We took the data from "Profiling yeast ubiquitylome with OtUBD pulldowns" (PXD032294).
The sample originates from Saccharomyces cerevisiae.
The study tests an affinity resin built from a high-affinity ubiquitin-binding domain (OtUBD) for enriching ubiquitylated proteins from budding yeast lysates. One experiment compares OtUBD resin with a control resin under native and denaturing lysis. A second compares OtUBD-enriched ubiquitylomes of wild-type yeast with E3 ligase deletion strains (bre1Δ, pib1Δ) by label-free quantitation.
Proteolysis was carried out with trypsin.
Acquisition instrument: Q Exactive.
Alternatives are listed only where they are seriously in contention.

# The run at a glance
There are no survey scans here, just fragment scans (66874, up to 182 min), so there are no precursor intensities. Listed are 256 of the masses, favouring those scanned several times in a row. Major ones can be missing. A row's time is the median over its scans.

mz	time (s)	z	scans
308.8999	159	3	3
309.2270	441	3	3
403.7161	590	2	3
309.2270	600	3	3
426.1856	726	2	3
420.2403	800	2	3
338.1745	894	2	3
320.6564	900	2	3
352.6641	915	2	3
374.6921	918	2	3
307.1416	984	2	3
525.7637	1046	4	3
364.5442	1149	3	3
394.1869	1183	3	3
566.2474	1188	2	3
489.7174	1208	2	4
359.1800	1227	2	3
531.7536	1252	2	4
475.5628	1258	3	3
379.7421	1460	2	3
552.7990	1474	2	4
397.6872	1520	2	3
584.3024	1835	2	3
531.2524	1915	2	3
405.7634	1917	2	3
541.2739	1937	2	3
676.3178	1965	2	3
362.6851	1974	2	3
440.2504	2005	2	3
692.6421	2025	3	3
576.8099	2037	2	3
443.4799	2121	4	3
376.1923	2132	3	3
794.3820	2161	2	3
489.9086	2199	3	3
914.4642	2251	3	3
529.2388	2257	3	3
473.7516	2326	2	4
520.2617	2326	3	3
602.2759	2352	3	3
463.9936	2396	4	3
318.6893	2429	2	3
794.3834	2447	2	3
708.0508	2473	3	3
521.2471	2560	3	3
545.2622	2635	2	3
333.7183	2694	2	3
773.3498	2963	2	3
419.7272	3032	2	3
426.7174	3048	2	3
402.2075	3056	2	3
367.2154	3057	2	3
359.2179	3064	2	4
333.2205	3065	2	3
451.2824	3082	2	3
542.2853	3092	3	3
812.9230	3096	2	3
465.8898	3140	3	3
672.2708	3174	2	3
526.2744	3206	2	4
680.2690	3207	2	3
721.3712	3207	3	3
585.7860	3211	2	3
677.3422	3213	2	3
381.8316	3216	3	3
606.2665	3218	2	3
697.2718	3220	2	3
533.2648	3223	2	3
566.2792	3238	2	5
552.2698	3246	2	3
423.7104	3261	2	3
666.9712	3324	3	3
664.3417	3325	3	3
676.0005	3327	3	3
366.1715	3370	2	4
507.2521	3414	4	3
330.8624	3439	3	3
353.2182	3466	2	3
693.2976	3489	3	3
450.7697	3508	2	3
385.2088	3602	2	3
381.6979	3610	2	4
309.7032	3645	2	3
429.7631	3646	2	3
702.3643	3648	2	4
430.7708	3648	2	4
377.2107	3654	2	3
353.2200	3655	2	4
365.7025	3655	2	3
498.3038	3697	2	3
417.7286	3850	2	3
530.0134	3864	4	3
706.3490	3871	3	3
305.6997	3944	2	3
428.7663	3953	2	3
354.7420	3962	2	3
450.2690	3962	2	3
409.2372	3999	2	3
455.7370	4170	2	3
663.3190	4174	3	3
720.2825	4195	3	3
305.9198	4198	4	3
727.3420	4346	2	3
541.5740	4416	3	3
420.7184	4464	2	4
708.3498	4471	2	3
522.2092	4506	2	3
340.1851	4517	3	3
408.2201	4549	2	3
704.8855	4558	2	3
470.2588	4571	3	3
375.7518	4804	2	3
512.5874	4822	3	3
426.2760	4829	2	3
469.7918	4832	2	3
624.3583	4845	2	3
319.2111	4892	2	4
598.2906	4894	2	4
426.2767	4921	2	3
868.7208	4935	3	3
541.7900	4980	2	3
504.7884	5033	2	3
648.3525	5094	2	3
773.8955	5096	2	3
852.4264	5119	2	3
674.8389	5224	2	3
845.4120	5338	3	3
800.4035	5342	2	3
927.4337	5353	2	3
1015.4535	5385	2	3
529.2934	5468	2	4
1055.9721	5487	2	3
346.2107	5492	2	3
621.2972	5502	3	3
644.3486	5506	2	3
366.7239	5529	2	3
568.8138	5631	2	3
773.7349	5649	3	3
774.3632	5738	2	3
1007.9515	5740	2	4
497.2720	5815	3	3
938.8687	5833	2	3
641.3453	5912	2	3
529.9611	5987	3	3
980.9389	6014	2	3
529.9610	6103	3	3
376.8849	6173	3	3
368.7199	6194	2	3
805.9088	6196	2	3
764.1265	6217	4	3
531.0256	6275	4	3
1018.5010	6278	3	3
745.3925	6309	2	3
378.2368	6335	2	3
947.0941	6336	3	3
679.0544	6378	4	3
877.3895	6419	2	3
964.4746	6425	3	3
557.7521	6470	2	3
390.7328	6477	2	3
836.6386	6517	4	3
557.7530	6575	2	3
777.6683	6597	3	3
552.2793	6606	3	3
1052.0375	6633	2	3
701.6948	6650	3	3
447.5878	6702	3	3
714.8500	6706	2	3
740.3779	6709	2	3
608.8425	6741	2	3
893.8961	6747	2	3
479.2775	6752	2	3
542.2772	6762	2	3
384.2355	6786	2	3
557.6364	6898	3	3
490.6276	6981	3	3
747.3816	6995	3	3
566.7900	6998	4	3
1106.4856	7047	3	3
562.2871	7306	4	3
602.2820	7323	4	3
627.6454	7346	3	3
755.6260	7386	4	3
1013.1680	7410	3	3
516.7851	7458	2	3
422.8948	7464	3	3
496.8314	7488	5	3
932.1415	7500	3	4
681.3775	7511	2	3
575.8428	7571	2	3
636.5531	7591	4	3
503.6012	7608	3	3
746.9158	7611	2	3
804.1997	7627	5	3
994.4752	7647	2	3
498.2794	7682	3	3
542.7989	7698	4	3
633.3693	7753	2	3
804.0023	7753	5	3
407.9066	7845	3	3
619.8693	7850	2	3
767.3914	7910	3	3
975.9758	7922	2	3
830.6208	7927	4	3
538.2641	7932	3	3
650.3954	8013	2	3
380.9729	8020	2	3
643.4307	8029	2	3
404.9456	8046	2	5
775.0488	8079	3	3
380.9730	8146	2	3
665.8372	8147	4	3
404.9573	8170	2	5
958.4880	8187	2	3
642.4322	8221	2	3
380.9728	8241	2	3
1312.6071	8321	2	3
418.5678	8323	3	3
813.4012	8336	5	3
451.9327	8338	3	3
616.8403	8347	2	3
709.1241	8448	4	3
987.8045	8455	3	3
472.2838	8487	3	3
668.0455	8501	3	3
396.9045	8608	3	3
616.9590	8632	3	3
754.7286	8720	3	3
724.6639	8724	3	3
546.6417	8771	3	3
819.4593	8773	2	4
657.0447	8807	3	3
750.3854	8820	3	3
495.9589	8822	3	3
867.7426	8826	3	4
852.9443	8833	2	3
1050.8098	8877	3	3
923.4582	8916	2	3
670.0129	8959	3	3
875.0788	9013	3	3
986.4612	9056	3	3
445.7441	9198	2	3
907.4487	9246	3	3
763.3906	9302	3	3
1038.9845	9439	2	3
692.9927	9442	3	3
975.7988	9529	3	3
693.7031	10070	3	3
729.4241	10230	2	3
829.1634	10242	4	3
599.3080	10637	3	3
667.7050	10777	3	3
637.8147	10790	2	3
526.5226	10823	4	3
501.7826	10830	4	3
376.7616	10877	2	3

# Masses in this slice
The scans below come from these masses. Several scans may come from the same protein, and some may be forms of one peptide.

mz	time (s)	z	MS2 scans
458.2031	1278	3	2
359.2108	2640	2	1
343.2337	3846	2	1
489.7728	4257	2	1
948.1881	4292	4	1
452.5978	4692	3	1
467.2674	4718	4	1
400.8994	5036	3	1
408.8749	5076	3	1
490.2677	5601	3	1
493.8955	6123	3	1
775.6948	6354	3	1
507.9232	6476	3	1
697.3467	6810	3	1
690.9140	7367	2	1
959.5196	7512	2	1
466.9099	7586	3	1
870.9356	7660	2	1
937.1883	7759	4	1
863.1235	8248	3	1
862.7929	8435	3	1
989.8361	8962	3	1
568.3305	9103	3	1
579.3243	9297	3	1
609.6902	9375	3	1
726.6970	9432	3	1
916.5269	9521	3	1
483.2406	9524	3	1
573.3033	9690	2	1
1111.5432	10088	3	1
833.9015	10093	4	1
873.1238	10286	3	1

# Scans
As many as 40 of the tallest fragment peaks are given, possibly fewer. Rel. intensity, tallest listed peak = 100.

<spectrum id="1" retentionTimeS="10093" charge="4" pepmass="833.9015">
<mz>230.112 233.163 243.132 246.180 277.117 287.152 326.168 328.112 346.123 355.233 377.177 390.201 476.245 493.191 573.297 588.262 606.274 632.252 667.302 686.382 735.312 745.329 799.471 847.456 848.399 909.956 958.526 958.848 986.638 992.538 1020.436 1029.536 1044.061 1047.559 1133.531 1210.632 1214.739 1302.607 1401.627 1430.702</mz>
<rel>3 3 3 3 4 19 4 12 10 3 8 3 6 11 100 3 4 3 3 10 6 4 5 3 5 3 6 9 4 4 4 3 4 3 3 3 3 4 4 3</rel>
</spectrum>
ID: DTEFIELYENFLSTTVKDDGSELLPVSDR (0.90)
Ions assigned: {"377.177": "y3", "476.245": "y4", "573.297": "y5", "287.152": "y5^2+", "686.382": "y6", "799.471": "y7", "1302.607": "y12", "1430.702": "y13", "909.956": "y17^2+", "346.123": "b3", "493.191": "b4", "606.274": "b5", "735.312": "b6", "848.399": "b7", "1401.627": "b11", "230.112": "y4-17^2+", "328.112": "b3-18", "588.262": "b5-18", "243.132": "internal-IE", "277.117": "internal-EF", "390.201": "internal-EFI"}

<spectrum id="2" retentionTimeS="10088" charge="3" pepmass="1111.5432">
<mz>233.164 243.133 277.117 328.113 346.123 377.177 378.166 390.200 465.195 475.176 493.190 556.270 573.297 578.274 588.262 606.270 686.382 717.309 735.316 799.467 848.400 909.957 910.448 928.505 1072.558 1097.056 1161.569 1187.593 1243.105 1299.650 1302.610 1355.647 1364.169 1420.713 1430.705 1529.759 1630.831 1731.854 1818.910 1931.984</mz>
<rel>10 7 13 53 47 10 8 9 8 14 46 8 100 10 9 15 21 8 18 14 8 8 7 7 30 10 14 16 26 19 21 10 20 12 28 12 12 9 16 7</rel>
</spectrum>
Same neutral mass as scan 1, in a different charge state and at about the same time. Recurring here: that scan's b7, y3, y5, y6, y7, y12, y13 and y17^2+.
ID: DTEFIELYENFLSTTVKDDGSELLPVSDR (0.99)
Ions assigned: {"377.177": "y3", "573.297": "y5", "686.382": "y6", "799.467": "y7", "928.505": "y8", "1072.558": "y10", "1187.593": "y11", "1302.610": "y12", "1430.705": "y13", "1529.759": "y14", "1630.831": "y15", "1731.854": "y16", "1818.910": "y17", "909.957": "y17^2+", "1931.984": "y18", "1097.056": "y20^2+", "1161.569": "y21^2+", "1243.105": "y22^2+", "1299.650": "y23^2+", "1364.169": "y24^2+", "1420.713": "y25^2+", "346.123": "b3", "493.190": "b4", "606.270": "b5", "735.316": "b6", "848.400": "b7", "556.270": "y5-17", "1355.647": "y24-17^2+", "328.113": "b3-18", "475.176": "b4-18", "588.262": "b5-18", "717.309": "b6-18", "465.195": "a4", "243.133": "internal-IE", "277.117": "internal-EF", "378.166": "internal-TEF", "390.200": "internal-EFI"}

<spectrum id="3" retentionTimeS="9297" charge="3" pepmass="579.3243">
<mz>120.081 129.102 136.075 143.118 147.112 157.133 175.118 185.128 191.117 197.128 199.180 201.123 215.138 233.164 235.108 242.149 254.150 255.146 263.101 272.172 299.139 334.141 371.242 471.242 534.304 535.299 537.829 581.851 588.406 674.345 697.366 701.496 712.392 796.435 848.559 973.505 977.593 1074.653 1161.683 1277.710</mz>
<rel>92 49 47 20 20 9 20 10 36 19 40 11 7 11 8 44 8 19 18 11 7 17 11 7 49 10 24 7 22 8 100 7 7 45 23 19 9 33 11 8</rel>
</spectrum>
ID: AGLAFDSPEFLSLLKK (0.99)
Ions assigned: {"147.112": "y1", "588.406": "y5", "848.559": "y7", "977.593": "y8", "1074.653": "y9", "537.829": "y9^2+", "1161.683": "y10", "712.392": "y12^2+", "242.149": "b3", "129.102": "y1-18", "334.141": "internal-AFD", "120.081": "imm. F"}
Likely co-fragmented peptide: LLDEIAANVVYYVPR, 3+, precursor 578.99. Ions: y1 175.118, y2 272.172, y3 371.242, b4 471.242, y4 534.304, y5 697.366, y6 796.435

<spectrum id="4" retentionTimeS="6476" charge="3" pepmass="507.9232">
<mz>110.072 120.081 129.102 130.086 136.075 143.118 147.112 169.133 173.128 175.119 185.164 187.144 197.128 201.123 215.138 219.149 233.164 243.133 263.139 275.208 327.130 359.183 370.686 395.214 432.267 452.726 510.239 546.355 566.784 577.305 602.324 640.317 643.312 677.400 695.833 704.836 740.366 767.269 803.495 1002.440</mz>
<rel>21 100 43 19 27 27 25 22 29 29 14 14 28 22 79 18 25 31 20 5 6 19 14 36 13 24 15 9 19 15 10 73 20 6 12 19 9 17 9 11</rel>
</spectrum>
ID: LEFIDDIEDTRR (0.99)
Ions assigned: {"175.119": "y1", "432.267": "y3", "395.214": "y6^2+", "452.726": "y7^2+", "510.239": "y8^2+", "566.784": "y9^2+", "640.317": "y10^2+", "704.836": "y11^2+", "243.133": "b2", "1002.440": "y8-17", "695.833": "y11-18^2+", "215.138": "a2", "120.081": "imm. F"}

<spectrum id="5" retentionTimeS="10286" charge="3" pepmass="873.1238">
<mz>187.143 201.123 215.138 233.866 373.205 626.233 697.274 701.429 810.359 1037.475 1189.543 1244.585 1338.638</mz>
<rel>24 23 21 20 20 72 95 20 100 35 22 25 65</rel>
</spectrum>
ID: TTSYSLLSIAQLSTLNLLAC(+45.99)GSSAR via the M+1 peak (0.60)
Ions assigned: {"626.233": "y6", "697.274": "y7", "810.359": "y8", "1037.475": "y10", "1338.638": "y13", "187.143": "internal-TL-28", "201.123": "internal-SL", "215.138": "internal-TL"}

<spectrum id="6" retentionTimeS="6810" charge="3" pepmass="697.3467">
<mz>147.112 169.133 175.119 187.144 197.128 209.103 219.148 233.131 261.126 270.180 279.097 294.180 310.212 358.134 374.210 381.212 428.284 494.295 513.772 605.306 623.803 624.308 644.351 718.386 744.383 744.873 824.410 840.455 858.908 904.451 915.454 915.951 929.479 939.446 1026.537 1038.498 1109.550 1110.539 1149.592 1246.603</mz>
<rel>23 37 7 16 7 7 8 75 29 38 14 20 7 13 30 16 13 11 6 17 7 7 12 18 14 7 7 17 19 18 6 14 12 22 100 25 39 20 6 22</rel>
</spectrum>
ID: M(+15.99)LINDGAIHAVDSNELSFK (0.99)
Ions assigned: {"147.112": "y1", "294.180": "y2", "381.212": "y3", "494.295": "y4", "824.410": "y7", "939.446": "y8", "1038.498": "y9", "1109.550": "y10", "1246.603": "y11", "623.803": "y11^2+", "744.383": "y14^2+", "858.908": "y16^2+", "915.454": "y17^2+", "261.126": "b2", "374.210": "b3", "197.128": "b2-64", "310.212": "b3-64", "233.131": "a2", "209.103": "internal-HA", "358.134": "internal-NDGA", "624.308": "y11^2+ M+1", "915.951": "y17^2+ M+1"}

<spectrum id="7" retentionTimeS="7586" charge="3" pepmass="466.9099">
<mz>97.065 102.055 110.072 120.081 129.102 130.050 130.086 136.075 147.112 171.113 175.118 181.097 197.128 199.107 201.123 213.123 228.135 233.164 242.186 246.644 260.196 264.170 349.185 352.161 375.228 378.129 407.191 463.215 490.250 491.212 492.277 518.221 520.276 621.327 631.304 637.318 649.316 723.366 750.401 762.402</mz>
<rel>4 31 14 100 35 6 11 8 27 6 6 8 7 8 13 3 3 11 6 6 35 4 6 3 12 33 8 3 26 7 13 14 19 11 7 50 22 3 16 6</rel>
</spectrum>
ID: KYDIEIFDDLK (0.99)
Ions assigned: {"147.112": "y1", "260.196": "y2", "490.250": "y4", "637.318": "y5", "750.401": "y6", "407.191": "b3", "520.276": "b4", "649.316": "b5", "762.402": "b6", "129.102": "y1-18", "130.086": "y1-17", "242.186": "y2-18", "631.304": "b5-18", "264.170": "a2", "492.277": "a4", "621.327": "a5", "378.129": "internal-FDD", "491.212": "internal-IFDD", "102.055": "imm. E", "120.081": "imm. F", "136.075": "imm. Y"}

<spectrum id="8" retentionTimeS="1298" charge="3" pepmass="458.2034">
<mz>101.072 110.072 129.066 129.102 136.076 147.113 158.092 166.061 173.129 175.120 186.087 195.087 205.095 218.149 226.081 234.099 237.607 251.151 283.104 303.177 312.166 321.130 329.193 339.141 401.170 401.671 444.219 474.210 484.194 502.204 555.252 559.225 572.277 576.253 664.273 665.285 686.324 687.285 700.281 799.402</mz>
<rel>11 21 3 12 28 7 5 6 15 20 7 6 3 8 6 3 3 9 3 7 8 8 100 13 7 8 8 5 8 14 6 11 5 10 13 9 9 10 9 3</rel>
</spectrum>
ID: HGGSYGQNQDPGR (0.99)
Ions assigned: {"175.120": "y1", "329.193": "y3", "444.219": "y4", "572.277": "y5", "686.324": "y6", "195.087": "b2", "339.141": "b4", "502.204": "b5", "559.225": "b6", "687.285": "b7", "401.170": "b8^2+", "158.092": "y1-17", "312.166": "y3-17", "555.252": "y5-17", "234.099": "b3-18", "321.130": "b4-18", "484.194": "b5-18", "474.210": "a5", "186.087": "internal-GQ", "101.072": "imm. Q", "110.072": "imm. H", "136.076": "imm. Y"}

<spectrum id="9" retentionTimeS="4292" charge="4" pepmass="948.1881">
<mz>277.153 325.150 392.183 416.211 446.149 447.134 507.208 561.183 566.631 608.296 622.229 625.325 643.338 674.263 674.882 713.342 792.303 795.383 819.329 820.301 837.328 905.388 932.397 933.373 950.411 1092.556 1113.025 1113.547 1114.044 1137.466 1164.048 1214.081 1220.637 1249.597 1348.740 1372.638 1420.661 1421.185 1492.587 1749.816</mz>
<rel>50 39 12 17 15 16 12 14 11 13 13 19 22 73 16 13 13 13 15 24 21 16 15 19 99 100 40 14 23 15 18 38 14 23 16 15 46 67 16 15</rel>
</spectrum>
ID: YLDDDTNIPSASATTSDNNTETDKKPSITSSSATNK (0.90)
Ions assigned: {"795.383": "y8", "1092.556": "y11", "1220.637": "y12", "1348.740": "y13", "674.882": "y13^2+", "713.342": "y20^3+", "1113.025": "y21^2+", "1214.081": "y23^2+", "1249.597": "y24^2+", "1420.661": "y28^2+", "277.153": "b2", "392.183": "b3", "507.208": "b4", "622.229": "b5", "837.328": "b7", "950.411": "b8", "416.211": "y4-17", "819.329": "b7-18", "820.301": "b7-17", "932.397": "b8-18", "933.373": "b8-17", "446.149": "internal-DDTN", "447.134": "internal-DDDT"}

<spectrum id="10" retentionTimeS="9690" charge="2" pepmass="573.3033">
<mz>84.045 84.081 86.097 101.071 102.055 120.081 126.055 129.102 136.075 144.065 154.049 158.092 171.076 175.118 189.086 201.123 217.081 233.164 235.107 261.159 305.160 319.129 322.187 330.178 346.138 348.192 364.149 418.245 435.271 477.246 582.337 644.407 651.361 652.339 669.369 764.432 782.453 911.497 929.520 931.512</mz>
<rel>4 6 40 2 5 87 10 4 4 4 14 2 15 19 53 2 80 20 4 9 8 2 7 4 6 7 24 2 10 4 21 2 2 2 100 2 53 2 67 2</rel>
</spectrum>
ID: SEFLSFLFR (0.99)
Ions assigned: {"175.118": "y1", "322.187": "y2", "435.271": "y3", "582.337": "y4", "669.369": "y5", "782.453": "y6", "929.520": "y7", "217.081": "b2", "364.149": "b3", "158.092": "y1-17", "305.160": "y2-17", "418.245": "y3-17", "651.361": "y5-18", "652.339": "y5-17", "346.138": "b3-18", "189.086": "a2", "201.123": "internal-LS", "233.164": "internal-FL-28", "235.107": "internal-SF", "261.159": "internal-FL", "330.178": "internal-FLS-18", "348.192": "internal-FLS", "84.045": "imm. E-18", "86.097": "imm. L/I", "102.055": "imm. E", "120.081": "imm. F"}

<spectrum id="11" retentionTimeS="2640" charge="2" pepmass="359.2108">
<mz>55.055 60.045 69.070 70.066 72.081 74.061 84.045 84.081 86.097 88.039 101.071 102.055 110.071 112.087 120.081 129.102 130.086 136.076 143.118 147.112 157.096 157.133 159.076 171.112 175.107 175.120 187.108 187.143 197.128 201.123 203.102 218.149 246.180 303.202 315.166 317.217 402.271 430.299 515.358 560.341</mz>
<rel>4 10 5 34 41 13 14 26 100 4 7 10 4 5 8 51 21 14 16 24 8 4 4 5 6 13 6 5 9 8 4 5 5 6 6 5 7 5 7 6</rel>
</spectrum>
ID: (+42.01)-SSAIVAK (0.85); else AESIVAK (0.10)
Ions assigned, assuming the first: {"147.112": "y1", "218.149": "y2", "317.217": "y3", "430.299": "y4", "129.102": "y1-18", "130.086": "y1-17", "201.123": "y2-17", "102.055": "a1", "143.118": "internal-VA-28", "159.076": "internal-SA", "171.112": "internal-VA", "60.045": "imm. S", "72.081": "imm. V", "84.081": "imm. K-17", "86.097": "imm. L/I"}

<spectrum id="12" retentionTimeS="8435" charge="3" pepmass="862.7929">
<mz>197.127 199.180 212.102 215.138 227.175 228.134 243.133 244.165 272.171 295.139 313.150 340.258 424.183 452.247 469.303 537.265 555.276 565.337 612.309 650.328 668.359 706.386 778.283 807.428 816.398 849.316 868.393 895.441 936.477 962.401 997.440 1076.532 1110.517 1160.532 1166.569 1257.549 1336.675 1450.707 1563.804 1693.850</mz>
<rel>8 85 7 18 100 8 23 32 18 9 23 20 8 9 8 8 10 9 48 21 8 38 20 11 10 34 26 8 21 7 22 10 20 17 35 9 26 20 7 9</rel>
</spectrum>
ID: LIIEPNTLELNGLTEETPHDLPK (0.99)
Ions assigned: {"244.165": "y2", "706.386": "y6", "807.428": "y7", "936.477": "y8", "1166.569": "y10", "1336.675": "y12", "1450.707": "y13", "1563.804": "y14", "227.175": "b2", "340.258": "b3", "469.303": "b4", "199.180": "a2", "197.127": "internal-TL-18", "212.102": "internal-PN", "215.138": "internal-TL", "228.134": "internal-LN", "243.133": "internal-IE", "295.139": "internal-PNT-18", "313.150": "internal-PNT", "555.276": "internal-PNTLE", "668.359": "internal-PNTLEL"}

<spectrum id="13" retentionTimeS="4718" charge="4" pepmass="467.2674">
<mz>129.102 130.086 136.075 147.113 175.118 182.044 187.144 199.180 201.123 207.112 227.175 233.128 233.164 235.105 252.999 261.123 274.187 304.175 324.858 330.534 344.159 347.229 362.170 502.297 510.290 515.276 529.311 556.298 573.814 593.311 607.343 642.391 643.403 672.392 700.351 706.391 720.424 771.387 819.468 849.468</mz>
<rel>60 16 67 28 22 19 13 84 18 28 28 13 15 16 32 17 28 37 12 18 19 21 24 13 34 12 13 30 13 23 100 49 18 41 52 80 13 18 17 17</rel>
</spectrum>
ID: KAPHKENLVELPYTVK (0.90)
Ions assigned: {"147.113": "y1", "347.229": "y3", "510.290": "y4", "607.343": "y5", "304.175": "y5^2+", "720.424": "y6", "849.468": "y7", "573.814": "b10^2+", "129.102": "y1-18", "130.086": "y1-17", "344.159": "internal-PYT-18", "362.170": "internal-PYT", "136.075": "imm. Y"}

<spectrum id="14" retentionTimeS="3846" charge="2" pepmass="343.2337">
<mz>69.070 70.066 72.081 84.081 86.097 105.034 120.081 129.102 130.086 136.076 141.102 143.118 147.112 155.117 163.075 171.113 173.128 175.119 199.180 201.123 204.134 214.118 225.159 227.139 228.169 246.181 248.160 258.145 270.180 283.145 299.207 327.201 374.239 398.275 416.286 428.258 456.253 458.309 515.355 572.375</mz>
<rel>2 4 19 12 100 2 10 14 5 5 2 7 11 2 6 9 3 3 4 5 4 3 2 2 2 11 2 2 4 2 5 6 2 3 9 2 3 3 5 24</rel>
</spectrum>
ID: LGVGIVK (0.99)
Ions assigned: {"147.112": "y1", "246.181": "y2", "416.286": "y4", "515.355": "y5", "572.375": "y6", "171.113": "b2", "270.180": "b3", "327.201": "b4", "129.102": "y1-18", "130.086": "y1-17", "228.169": "y2-18", "398.275": "y4-18", "143.118": "a2", "299.207": "a4", "214.118": "internal-GVG", "72.081": "imm. V", "84.081": "imm. K-17", "86.097": "imm. L/I"}

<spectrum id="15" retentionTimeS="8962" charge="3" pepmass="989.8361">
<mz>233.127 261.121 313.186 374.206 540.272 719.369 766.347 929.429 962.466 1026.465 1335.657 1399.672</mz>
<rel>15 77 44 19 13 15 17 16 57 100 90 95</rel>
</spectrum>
ID: ALQLTQQTNIENTIPYIPYVGM(+15.99)SSNR (0.60)
Ions assigned: {"766.347": "y7", "929.429": "y8", "1026.465": "y9", "1399.672": "y12", "313.186": "b3", "962.466": "y9-64", "233.127": "internal-PY-28", "261.121": "internal-PY", "374.206": "internal-IPY"}

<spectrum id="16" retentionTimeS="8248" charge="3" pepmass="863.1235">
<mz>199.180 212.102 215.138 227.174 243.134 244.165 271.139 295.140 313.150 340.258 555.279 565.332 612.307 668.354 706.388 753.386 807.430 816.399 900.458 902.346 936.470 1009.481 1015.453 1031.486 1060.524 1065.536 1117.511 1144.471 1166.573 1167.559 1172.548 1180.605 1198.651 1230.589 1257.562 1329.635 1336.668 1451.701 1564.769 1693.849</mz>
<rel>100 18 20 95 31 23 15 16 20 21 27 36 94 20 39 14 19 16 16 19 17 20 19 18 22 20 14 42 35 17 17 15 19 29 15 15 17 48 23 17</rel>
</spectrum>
Relative to scan 12, this peptide measures about 0.99 Da heavier. The peaks in common include that scan's b2, b3, y2, y6, y7, y8, y10 and y12. Shifted by that mass: that scan's y13 to 1451.701, y14 to 1564.769.
ID: LIIEPNTLELN(+0.98)GLTEETPHDLPK (0.98)
Ions assigned: {"244.165": "y2", "706.388": "y6", "807.430": "y7", "936.470": "y8", "1065.536": "y9", "1166.573": "y10", "1336.668": "y12", "1451.701": "y13", "1564.769": "y14", "1693.849": "y15", "227.174": "b2", "340.258": "b3", "199.180": "a2", "212.102": "internal-PN", "215.138": "internal-TL", "243.134": "internal-IE", "295.140": "internal-PNT-18", "313.150": "internal-PNT", "555.279": "internal-PNTLE"}

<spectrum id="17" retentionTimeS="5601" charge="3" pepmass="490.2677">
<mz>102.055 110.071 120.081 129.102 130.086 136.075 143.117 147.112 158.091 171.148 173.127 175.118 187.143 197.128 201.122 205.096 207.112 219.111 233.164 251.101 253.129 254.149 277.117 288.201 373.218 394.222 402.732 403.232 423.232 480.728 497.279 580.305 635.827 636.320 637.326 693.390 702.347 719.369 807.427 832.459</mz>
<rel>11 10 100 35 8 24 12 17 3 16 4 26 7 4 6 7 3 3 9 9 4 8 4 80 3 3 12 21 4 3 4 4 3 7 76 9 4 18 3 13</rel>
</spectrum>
ID: KKFEEGIFSDLR (0.90)
Ions assigned: {"175.118": "y1", "288.201": "y2", "403.232": "y3", "637.326": "y5", "807.427": "y7", "129.102": "b2^2+", "719.369": "b6", "832.459": "b7", "158.091": "y1-17", "702.347": "b6-17", "277.117": "internal-FE", "102.055": "imm. E", "120.081": "imm. F"}

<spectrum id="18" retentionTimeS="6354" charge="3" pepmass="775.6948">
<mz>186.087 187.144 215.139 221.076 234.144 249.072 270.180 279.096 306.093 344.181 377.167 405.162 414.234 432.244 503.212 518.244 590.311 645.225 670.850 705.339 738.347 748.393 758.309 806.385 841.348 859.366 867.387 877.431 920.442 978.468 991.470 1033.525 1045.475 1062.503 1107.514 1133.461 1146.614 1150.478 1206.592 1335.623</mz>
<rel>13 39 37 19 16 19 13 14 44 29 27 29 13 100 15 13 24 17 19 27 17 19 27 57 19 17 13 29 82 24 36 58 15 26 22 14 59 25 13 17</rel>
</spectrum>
ID: DPM(+15.99)GNNITFSGLANATDSAPTSK (0.99)
Ions assigned: {"234.144": "y2", "432.244": "y4", "590.311": "y6", "705.339": "y7", "806.385": "y8", "877.431": "y9", "991.470": "y10", "1062.503": "y11", "645.225": "b6", "758.309": "b7", "859.366": "b8", "1150.478": "b11", "414.234": "y4-18", "1045.475": "y11-17", "841.348": "b8-18", "1133.461": "b11-17", "186.087": "internal-AN", "187.144": "internal-IT-28", "215.139": "internal-IT"}

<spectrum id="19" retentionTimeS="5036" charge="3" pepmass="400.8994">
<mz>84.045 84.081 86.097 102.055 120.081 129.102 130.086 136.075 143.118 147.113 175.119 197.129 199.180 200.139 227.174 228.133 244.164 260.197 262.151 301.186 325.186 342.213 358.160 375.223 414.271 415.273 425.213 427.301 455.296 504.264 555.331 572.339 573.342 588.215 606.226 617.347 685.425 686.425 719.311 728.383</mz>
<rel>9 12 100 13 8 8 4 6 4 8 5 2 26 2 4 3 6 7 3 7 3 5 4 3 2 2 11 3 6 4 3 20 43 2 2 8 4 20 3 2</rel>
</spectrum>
ID: KVNIELEDLK (0.99)
Ions assigned: {"147.113": "y1", "260.197": "y2", "375.223": "y3", "504.264": "y4", "617.347": "y5", "342.213": "b3", "455.296": "b4", "129.102": "y1-18", "130.086": "y1-17", "728.383": "y6-18", "325.186": "b3-17", "427.301": "a4", "358.160": "internal-LED", "84.045": "imm. E-18", "84.081": "imm. K-17", "86.097": "imm. L/I", "102.055": "imm. E"}

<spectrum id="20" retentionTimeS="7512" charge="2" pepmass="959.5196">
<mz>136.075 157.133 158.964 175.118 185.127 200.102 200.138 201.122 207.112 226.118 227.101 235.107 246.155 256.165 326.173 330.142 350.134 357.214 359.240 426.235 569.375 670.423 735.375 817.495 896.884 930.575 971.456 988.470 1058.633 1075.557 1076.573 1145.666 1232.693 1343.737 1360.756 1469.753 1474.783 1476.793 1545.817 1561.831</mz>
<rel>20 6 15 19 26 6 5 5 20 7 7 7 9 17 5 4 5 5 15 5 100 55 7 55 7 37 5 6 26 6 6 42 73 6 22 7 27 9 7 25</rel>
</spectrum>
ID: IAATSNQSSQLFTPILAR (0.99)
Ions assigned: {"175.118": "y1", "246.155": "y2", "359.240": "y3", "569.375": "y5", "670.423": "y6", "817.495": "y7", "930.575": "y8", "1058.633": "y9", "1145.666": "y10", "1232.693": "y11", "1360.756": "y12", "1474.783": "y13", "1561.831": "y14", "185.127": "b2", "256.165": "b3", "357.214": "b4", "988.470": "b10", "1343.737": "y12-17", "426.235": "b5-18", "157.133": "a2", "330.142": "internal-SNQ"}

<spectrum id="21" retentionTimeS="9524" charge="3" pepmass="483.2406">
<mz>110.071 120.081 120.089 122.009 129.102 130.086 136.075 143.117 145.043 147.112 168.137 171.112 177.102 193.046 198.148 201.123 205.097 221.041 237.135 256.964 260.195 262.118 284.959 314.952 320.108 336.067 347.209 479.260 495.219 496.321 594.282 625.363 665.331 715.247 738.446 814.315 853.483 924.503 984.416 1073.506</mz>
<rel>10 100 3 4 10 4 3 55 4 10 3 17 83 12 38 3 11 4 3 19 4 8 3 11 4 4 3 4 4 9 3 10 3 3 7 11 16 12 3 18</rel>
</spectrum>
ID: GFGIC(+45.99)ADLEHVLK (0.99)
Ions assigned: {"147.112": "y1", "260.195": "y2", "496.321": "y4", "625.363": "y5", "738.446": "y6", "924.503": "y8", "1073.506": "y9", "205.097": "b2", "262.118": "b3", "129.102": "y1-18", "130.086": "y1-17", "177.102": "a2", "143.117": "internal-GI-28", "171.112": "internal-GI", "193.046": "internal-C(+45.99)A-28", "221.041": "internal-C(+45.99)A", "237.135": "internal-HV", "320.108": "internal-GIC(+45.99)", "336.067": "internal-C(+45.99)AD", "479.260": "internal-LEHV", "495.219": "internal-DLEH", "110.071": "imm. H", "120.081": "imm. F"}

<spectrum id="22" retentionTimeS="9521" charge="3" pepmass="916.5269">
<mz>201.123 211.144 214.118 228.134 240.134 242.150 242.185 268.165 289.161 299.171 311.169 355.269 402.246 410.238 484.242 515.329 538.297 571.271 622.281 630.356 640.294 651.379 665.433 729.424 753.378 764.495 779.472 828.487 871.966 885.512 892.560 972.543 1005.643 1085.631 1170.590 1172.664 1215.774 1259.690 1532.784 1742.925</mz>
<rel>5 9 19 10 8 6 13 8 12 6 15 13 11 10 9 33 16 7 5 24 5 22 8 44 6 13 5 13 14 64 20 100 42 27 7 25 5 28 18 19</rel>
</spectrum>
ID: LKIPAAAVQIPIGSESSLSGVVDLINR (0.99)
Ions assigned: {"289.161": "y2", "402.246": "y3", "515.329": "y4", "630.356": "y5", "729.424": "y6", "828.487": "y7", "885.512": "y8", "972.543": "y9", "1085.631": "y10", "1172.664": "y11", "1259.690": "y12", "1532.784": "y15", "1742.925": "y17", "871.966": "y17^2+", "242.185": "b2", "355.269": "b3", "665.433": "b7", "764.495": "b8", "892.560": "b9", "1005.643": "b10", "1215.774": "b12", "201.123": "internal-SL", "211.144": "internal-IP", "214.118": "internal-AAA", "228.134": "internal-VQ", "240.134": "internal-PAA", "242.150": "internal-QI", "268.165": "internal-PIG", "299.171": "internal-AVQ", "311.169": "internal-PAAA", "410.238": "internal-PAAAV", "484.242": "internal-PIGSE", "538.297": "internal-PAAAVQ", "571.271": "internal-PIGSES"}

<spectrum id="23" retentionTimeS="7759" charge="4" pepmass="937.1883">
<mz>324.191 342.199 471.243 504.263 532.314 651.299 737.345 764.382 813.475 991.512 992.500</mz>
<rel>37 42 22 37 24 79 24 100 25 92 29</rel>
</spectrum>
ID: EVIEPYGFYAHAGHSYSSTSINDTQNLLM(+15.99)EEVK (0.60)
Ions assigned: {"504.263": "y4", "651.299": "y5", "764.382": "y6", "991.512": "y8", "342.199": "b3", "471.243": "b4", "324.191": "b3-18"}

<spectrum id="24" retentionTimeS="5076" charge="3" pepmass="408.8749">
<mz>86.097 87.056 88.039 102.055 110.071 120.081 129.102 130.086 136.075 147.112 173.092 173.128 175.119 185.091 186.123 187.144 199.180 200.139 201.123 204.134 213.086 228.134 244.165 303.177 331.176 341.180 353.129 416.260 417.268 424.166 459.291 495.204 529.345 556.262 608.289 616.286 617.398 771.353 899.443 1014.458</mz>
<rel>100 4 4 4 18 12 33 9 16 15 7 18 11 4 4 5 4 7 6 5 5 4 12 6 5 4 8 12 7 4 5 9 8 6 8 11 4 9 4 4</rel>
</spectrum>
ID: IPDKYLAAC(+45.99)GK (0.99)
Ions assigned: {"147.112": "y1", "204.134": "y2", "353.129": "y3", "424.166": "y4", "495.204": "y5", "608.289": "y6", "771.353": "y7", "899.443": "y8", "1014.458": "y9", "556.262": "y10^2+", "129.102": "y1-18", "130.086": "y1-17", "186.123": "y2-18", "185.091": "internal-PD-28", "213.086": "internal-PD", "341.180": "internal-PDK", "86.097": "imm. L/I", "88.039": "imm. D", "136.075": "imm. Y"}

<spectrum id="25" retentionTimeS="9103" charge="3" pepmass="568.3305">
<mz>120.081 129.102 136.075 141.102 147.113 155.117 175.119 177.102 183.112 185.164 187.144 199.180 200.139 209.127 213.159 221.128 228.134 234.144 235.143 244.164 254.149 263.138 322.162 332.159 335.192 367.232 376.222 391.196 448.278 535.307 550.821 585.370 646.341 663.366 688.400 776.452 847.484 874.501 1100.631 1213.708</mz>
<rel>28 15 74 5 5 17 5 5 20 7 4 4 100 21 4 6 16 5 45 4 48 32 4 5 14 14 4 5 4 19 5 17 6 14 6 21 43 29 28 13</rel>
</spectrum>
ID: unknown

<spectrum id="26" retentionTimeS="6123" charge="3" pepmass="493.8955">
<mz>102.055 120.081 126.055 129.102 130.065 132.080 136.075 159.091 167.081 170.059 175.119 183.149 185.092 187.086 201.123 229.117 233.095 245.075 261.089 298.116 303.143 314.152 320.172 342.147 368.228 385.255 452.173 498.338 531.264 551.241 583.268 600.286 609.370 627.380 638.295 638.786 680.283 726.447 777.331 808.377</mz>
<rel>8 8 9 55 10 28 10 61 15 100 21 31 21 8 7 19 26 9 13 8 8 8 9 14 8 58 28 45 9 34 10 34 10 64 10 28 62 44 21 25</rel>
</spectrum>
ID: WQDELKEVC(+45.99)QR (0.99)
Ions assigned: {"175.119": "y1", "452.173": "y3", "551.241": "y4", "680.283": "y5", "808.377": "y6", "583.268": "y9^2+", "638.295": "y10-18^2+", "638.786": "y10-17^2+", "298.116": "b2-17", "102.055": "imm. E", "159.091": "imm. W"}

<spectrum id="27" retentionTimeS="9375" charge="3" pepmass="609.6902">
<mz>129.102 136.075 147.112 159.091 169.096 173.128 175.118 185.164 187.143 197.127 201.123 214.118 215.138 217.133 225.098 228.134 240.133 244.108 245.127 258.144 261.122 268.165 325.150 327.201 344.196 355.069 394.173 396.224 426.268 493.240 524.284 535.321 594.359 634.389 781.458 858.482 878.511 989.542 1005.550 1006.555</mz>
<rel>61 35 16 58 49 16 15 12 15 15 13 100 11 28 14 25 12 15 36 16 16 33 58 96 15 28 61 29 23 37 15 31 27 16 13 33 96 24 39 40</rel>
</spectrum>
ID: VNLVPAVQQPFVGLAFK (0.99)
Ions assigned: {"147.112": "y1", "535.321": "y5", "268.165": "y5^2+", "634.389": "y6", "781.458": "y7", "878.511": "y8", "214.118": "b2", "327.201": "b3", "426.268": "b4", "594.359": "b6", "129.102": "y1-18", "989.542": "y9-17", "344.196": "internal-PFV", "396.224": "internal-PAVQ", "524.284": "internal-PAVQQ"}

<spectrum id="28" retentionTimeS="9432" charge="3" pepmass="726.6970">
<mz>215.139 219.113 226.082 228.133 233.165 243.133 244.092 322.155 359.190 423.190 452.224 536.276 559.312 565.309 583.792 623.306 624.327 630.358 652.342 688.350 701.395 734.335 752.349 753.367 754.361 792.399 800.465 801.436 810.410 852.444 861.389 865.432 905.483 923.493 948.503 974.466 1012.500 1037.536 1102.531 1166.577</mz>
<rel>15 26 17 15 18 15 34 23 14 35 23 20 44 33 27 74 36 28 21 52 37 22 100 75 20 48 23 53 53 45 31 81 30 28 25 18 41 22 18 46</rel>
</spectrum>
ID: LNSHISGTINEFLESLM(+15.99)EK (0.99)
Ions assigned: {"423.190": "y3", "536.276": "y4", "623.306": "y5", "752.349": "y6", "865.432": "y7", "1012.500": "y8", "228.133": "b2", "452.224": "b4", "565.309": "b5", "652.342": "b6", "810.410": "b8", "923.493": "b9", "1037.536": "b10", "1166.577": "b11", "583.792": "b11^2+", "359.190": "y3-64", "559.312": "y5-64", "688.350": "y6-64", "734.335": "y6-18", "801.436": "y7-64", "948.503": "y8-64", "792.399": "b8-18", "905.483": "b9-18", "215.139": "internal-TI", "226.082": "internal-NE-18", "243.133": "internal-LE", "244.092": "internal-NE"}

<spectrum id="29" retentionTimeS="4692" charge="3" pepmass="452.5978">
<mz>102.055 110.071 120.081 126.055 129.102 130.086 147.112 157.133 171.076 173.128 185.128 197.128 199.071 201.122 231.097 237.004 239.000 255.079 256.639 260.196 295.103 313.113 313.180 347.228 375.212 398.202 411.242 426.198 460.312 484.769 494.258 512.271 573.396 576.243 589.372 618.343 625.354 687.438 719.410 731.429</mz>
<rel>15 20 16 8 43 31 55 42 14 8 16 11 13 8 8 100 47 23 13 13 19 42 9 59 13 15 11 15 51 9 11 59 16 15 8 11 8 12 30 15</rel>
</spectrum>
ID: RFAHILTELQK (0.95)
Ions assigned: {"147.112": "y1", "618.343": "y5", "731.429": "y6", "375.212": "b3", "512.271": "b4", "256.639": "b4^2+", "625.354": "b5", "313.180": "b5^2+", "484.769": "b8^2+", "129.102": "y1-18", "130.086": "y1-17", "494.258": "b4-18", "411.242": "b7-18^2+", "102.055": "imm. E", "110.071": "imm. H", "120.081": "imm. F"}

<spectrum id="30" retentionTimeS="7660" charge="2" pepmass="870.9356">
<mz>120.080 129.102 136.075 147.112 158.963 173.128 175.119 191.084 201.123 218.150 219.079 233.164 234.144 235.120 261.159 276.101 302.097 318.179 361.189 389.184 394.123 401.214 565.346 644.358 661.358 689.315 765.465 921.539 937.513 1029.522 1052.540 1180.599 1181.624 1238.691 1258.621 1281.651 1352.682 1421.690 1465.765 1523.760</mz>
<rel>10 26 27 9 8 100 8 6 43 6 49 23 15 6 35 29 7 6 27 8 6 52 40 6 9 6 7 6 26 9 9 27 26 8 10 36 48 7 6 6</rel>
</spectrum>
ID: M(+15.99)AGIATGADYIFIPER (0.99)
Ions assigned: {"175.119": "y1", "401.214": "y3", "937.513": "y7", "1052.540": "y8", "1180.599": "y10", "1281.651": "y11", "1352.682": "y12", "1465.765": "y13", "219.079": "b2", "276.101": "b3", "389.184": "b4", "191.084": "a2", "361.189": "a4", "233.164": "internal-IF-28", "261.159": "internal-IF", "120.080": "imm. F", "136.075": "imm. Y"}

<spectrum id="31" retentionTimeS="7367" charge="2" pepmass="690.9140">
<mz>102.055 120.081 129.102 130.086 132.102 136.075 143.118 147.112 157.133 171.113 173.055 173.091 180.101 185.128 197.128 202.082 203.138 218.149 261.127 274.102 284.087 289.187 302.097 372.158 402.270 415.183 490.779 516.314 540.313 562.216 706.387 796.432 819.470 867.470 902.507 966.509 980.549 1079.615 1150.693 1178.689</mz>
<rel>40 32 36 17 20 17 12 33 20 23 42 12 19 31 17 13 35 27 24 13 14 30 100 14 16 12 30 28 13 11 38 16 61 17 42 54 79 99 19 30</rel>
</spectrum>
ID: no peptide assigned

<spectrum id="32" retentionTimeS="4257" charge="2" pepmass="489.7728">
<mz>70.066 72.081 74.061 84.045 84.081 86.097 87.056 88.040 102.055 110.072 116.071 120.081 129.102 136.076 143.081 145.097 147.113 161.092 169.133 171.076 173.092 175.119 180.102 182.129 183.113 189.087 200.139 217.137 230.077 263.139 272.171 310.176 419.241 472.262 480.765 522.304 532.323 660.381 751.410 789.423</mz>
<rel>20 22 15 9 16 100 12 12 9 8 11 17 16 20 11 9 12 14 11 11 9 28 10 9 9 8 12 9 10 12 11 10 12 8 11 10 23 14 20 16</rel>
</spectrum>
ID: QVTQSLFR (0.90)
Ions assigned: {"175.119": "y1", "522.304": "y4", "751.410": "y6", "200.139": "a2", "480.765": "parent-18^2+", "72.081": "imm. V", "74.061": "imm. T", "84.045": "imm. Q-17", "86.097": "imm. L/I", "120.081": "imm. F"}

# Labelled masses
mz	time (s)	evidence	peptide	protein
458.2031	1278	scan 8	HGGSYGQNQDPGR	MRPL9
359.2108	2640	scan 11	(+42.01)-SSAIVAK	YLR179C
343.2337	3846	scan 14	LGVGIVK	KAE1
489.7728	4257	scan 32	QVTQSLFR	EXO70
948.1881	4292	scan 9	YLDDDTNIPSASATTSDNNTETDKKPSITSSSATNK	APM1
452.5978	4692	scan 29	RFAHILTELQK	SEY1
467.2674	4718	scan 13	KAPHKENLVELPYTVK	KAE1
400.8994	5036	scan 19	KVNIELEDLK	APM1
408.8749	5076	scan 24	IPDKYLAAC(+45.99)GK	MEF1
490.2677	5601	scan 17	KKFEEGIFSDLR	STE12
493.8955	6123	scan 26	WQDELKEVC(+45.99)QR	PFK1
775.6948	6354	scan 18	DPM(+15.99)GNNITFSGLANATDSAPTSK	PFK1
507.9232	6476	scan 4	LEFIDDIEDTRR	KIN2
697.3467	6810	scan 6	M(+15.99)LINDGAIHAVDSNELSFK	MEF1
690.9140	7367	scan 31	not assigned	-
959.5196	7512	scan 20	IAATSNQSSQLFTPILAR	EXO70
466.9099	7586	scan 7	KYDIEIFDDLK	RAX1
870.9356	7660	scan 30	M(+15.99)AGIATGADYIFIPER	PFK1
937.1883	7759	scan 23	EVIEPYGFYAHAGHSYSSTSINDTQNLLM(+15.99)EEVK (uncertain)	DSD1, if the peptide is right
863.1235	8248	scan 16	LIIEPNTLELN(+0.98)GLTEETPHDLPK	STE12
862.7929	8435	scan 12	LIIEPNTLELNGLTEETPHDLPK	STE12
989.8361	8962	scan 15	ALQLTQQTNIENTIPYIPYVGM(+15.99)SSNR (uncertain)	TRS23, if the peptide is right
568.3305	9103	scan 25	not assigned	-
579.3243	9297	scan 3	AGLAFDSPEFLSLLKK	DSD1
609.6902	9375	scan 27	VNLVPAVQQPFVGLAFK	MEF1
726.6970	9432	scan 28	LNSHISGTINEFLESLM(+15.99)EK	SEY1
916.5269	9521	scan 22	LKIPAAAVQIPIGSESSLSGVVDLINR	MEF1
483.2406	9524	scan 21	GFGIC(+45.99)ADLEHVLK	DSD1
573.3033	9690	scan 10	SEFLSFLFR	STE12
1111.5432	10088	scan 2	DTEFIELYENFLSTTVKDDGSELLPVSDR	PFK1
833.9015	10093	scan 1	DTEFIELYENFLSTTVKDDGSELLPVSDR	PFK1
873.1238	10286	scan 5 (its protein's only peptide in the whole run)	TTSYSLLSIAQLSTLNLLAC(+45.99)GSSAR via the M+1 peak (uncertain)	YTM1, if the peptide is right (rests on one peptide)

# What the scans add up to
- Scans 1, 2, 18, 26 and 30: 4 peptides of ATP-dependent 6-phosphofructokinase subunit alpha (PFK1, P16861). These scans cover residues 149-171, 408-423, 430-440 and 565-593 of its 987 residues.
- Scans 3 and 21: 2 peptides of D-serine dehydratase (DSD1, P53095). These scans cover residues 172-187 and 342-354 of its 428 residues. Scan 23 may belong here too.
- Scans 6, 22, 24 and 27: 4 peptides of Elongation factor G, mitochondrial (MEF1, P25039). These scans cover residues 222-248, 365-381, 597-607 and 628-646 of its 761 residues.
- Scans 9 and 19: 2 peptides of AP-1 complex subunit mu-1-I (APM1, Q00776). These scans cover residues 230-265 and 267-276 of its 475 residues.
- Scans 10, 12, 16 and 17: 3 peptides of Protein STE12 (STE12, P13574). These scans cover residues 107-118, 133-141 and 273-295 of its 688 residues.
- Scans 13 and 14: 2 peptides of tRNA N6-adenosine threonylcarbamoyltransferase (KAE1, P36132). These scans cover residues 28-34 and 218-233 of its 386 residues.
- Scans 20 and 32: 2 peptides of Exocyst complex component EXO70 (EXO70, P19658). These scans cover residues 36-53 and 339-346 of its 623 residues.
- Scans 28 and 29: 2 peptides of Protein SEY1 (SEY1, Q99287). These scans cover residues 370-388 and 643-653 of its 776 residues.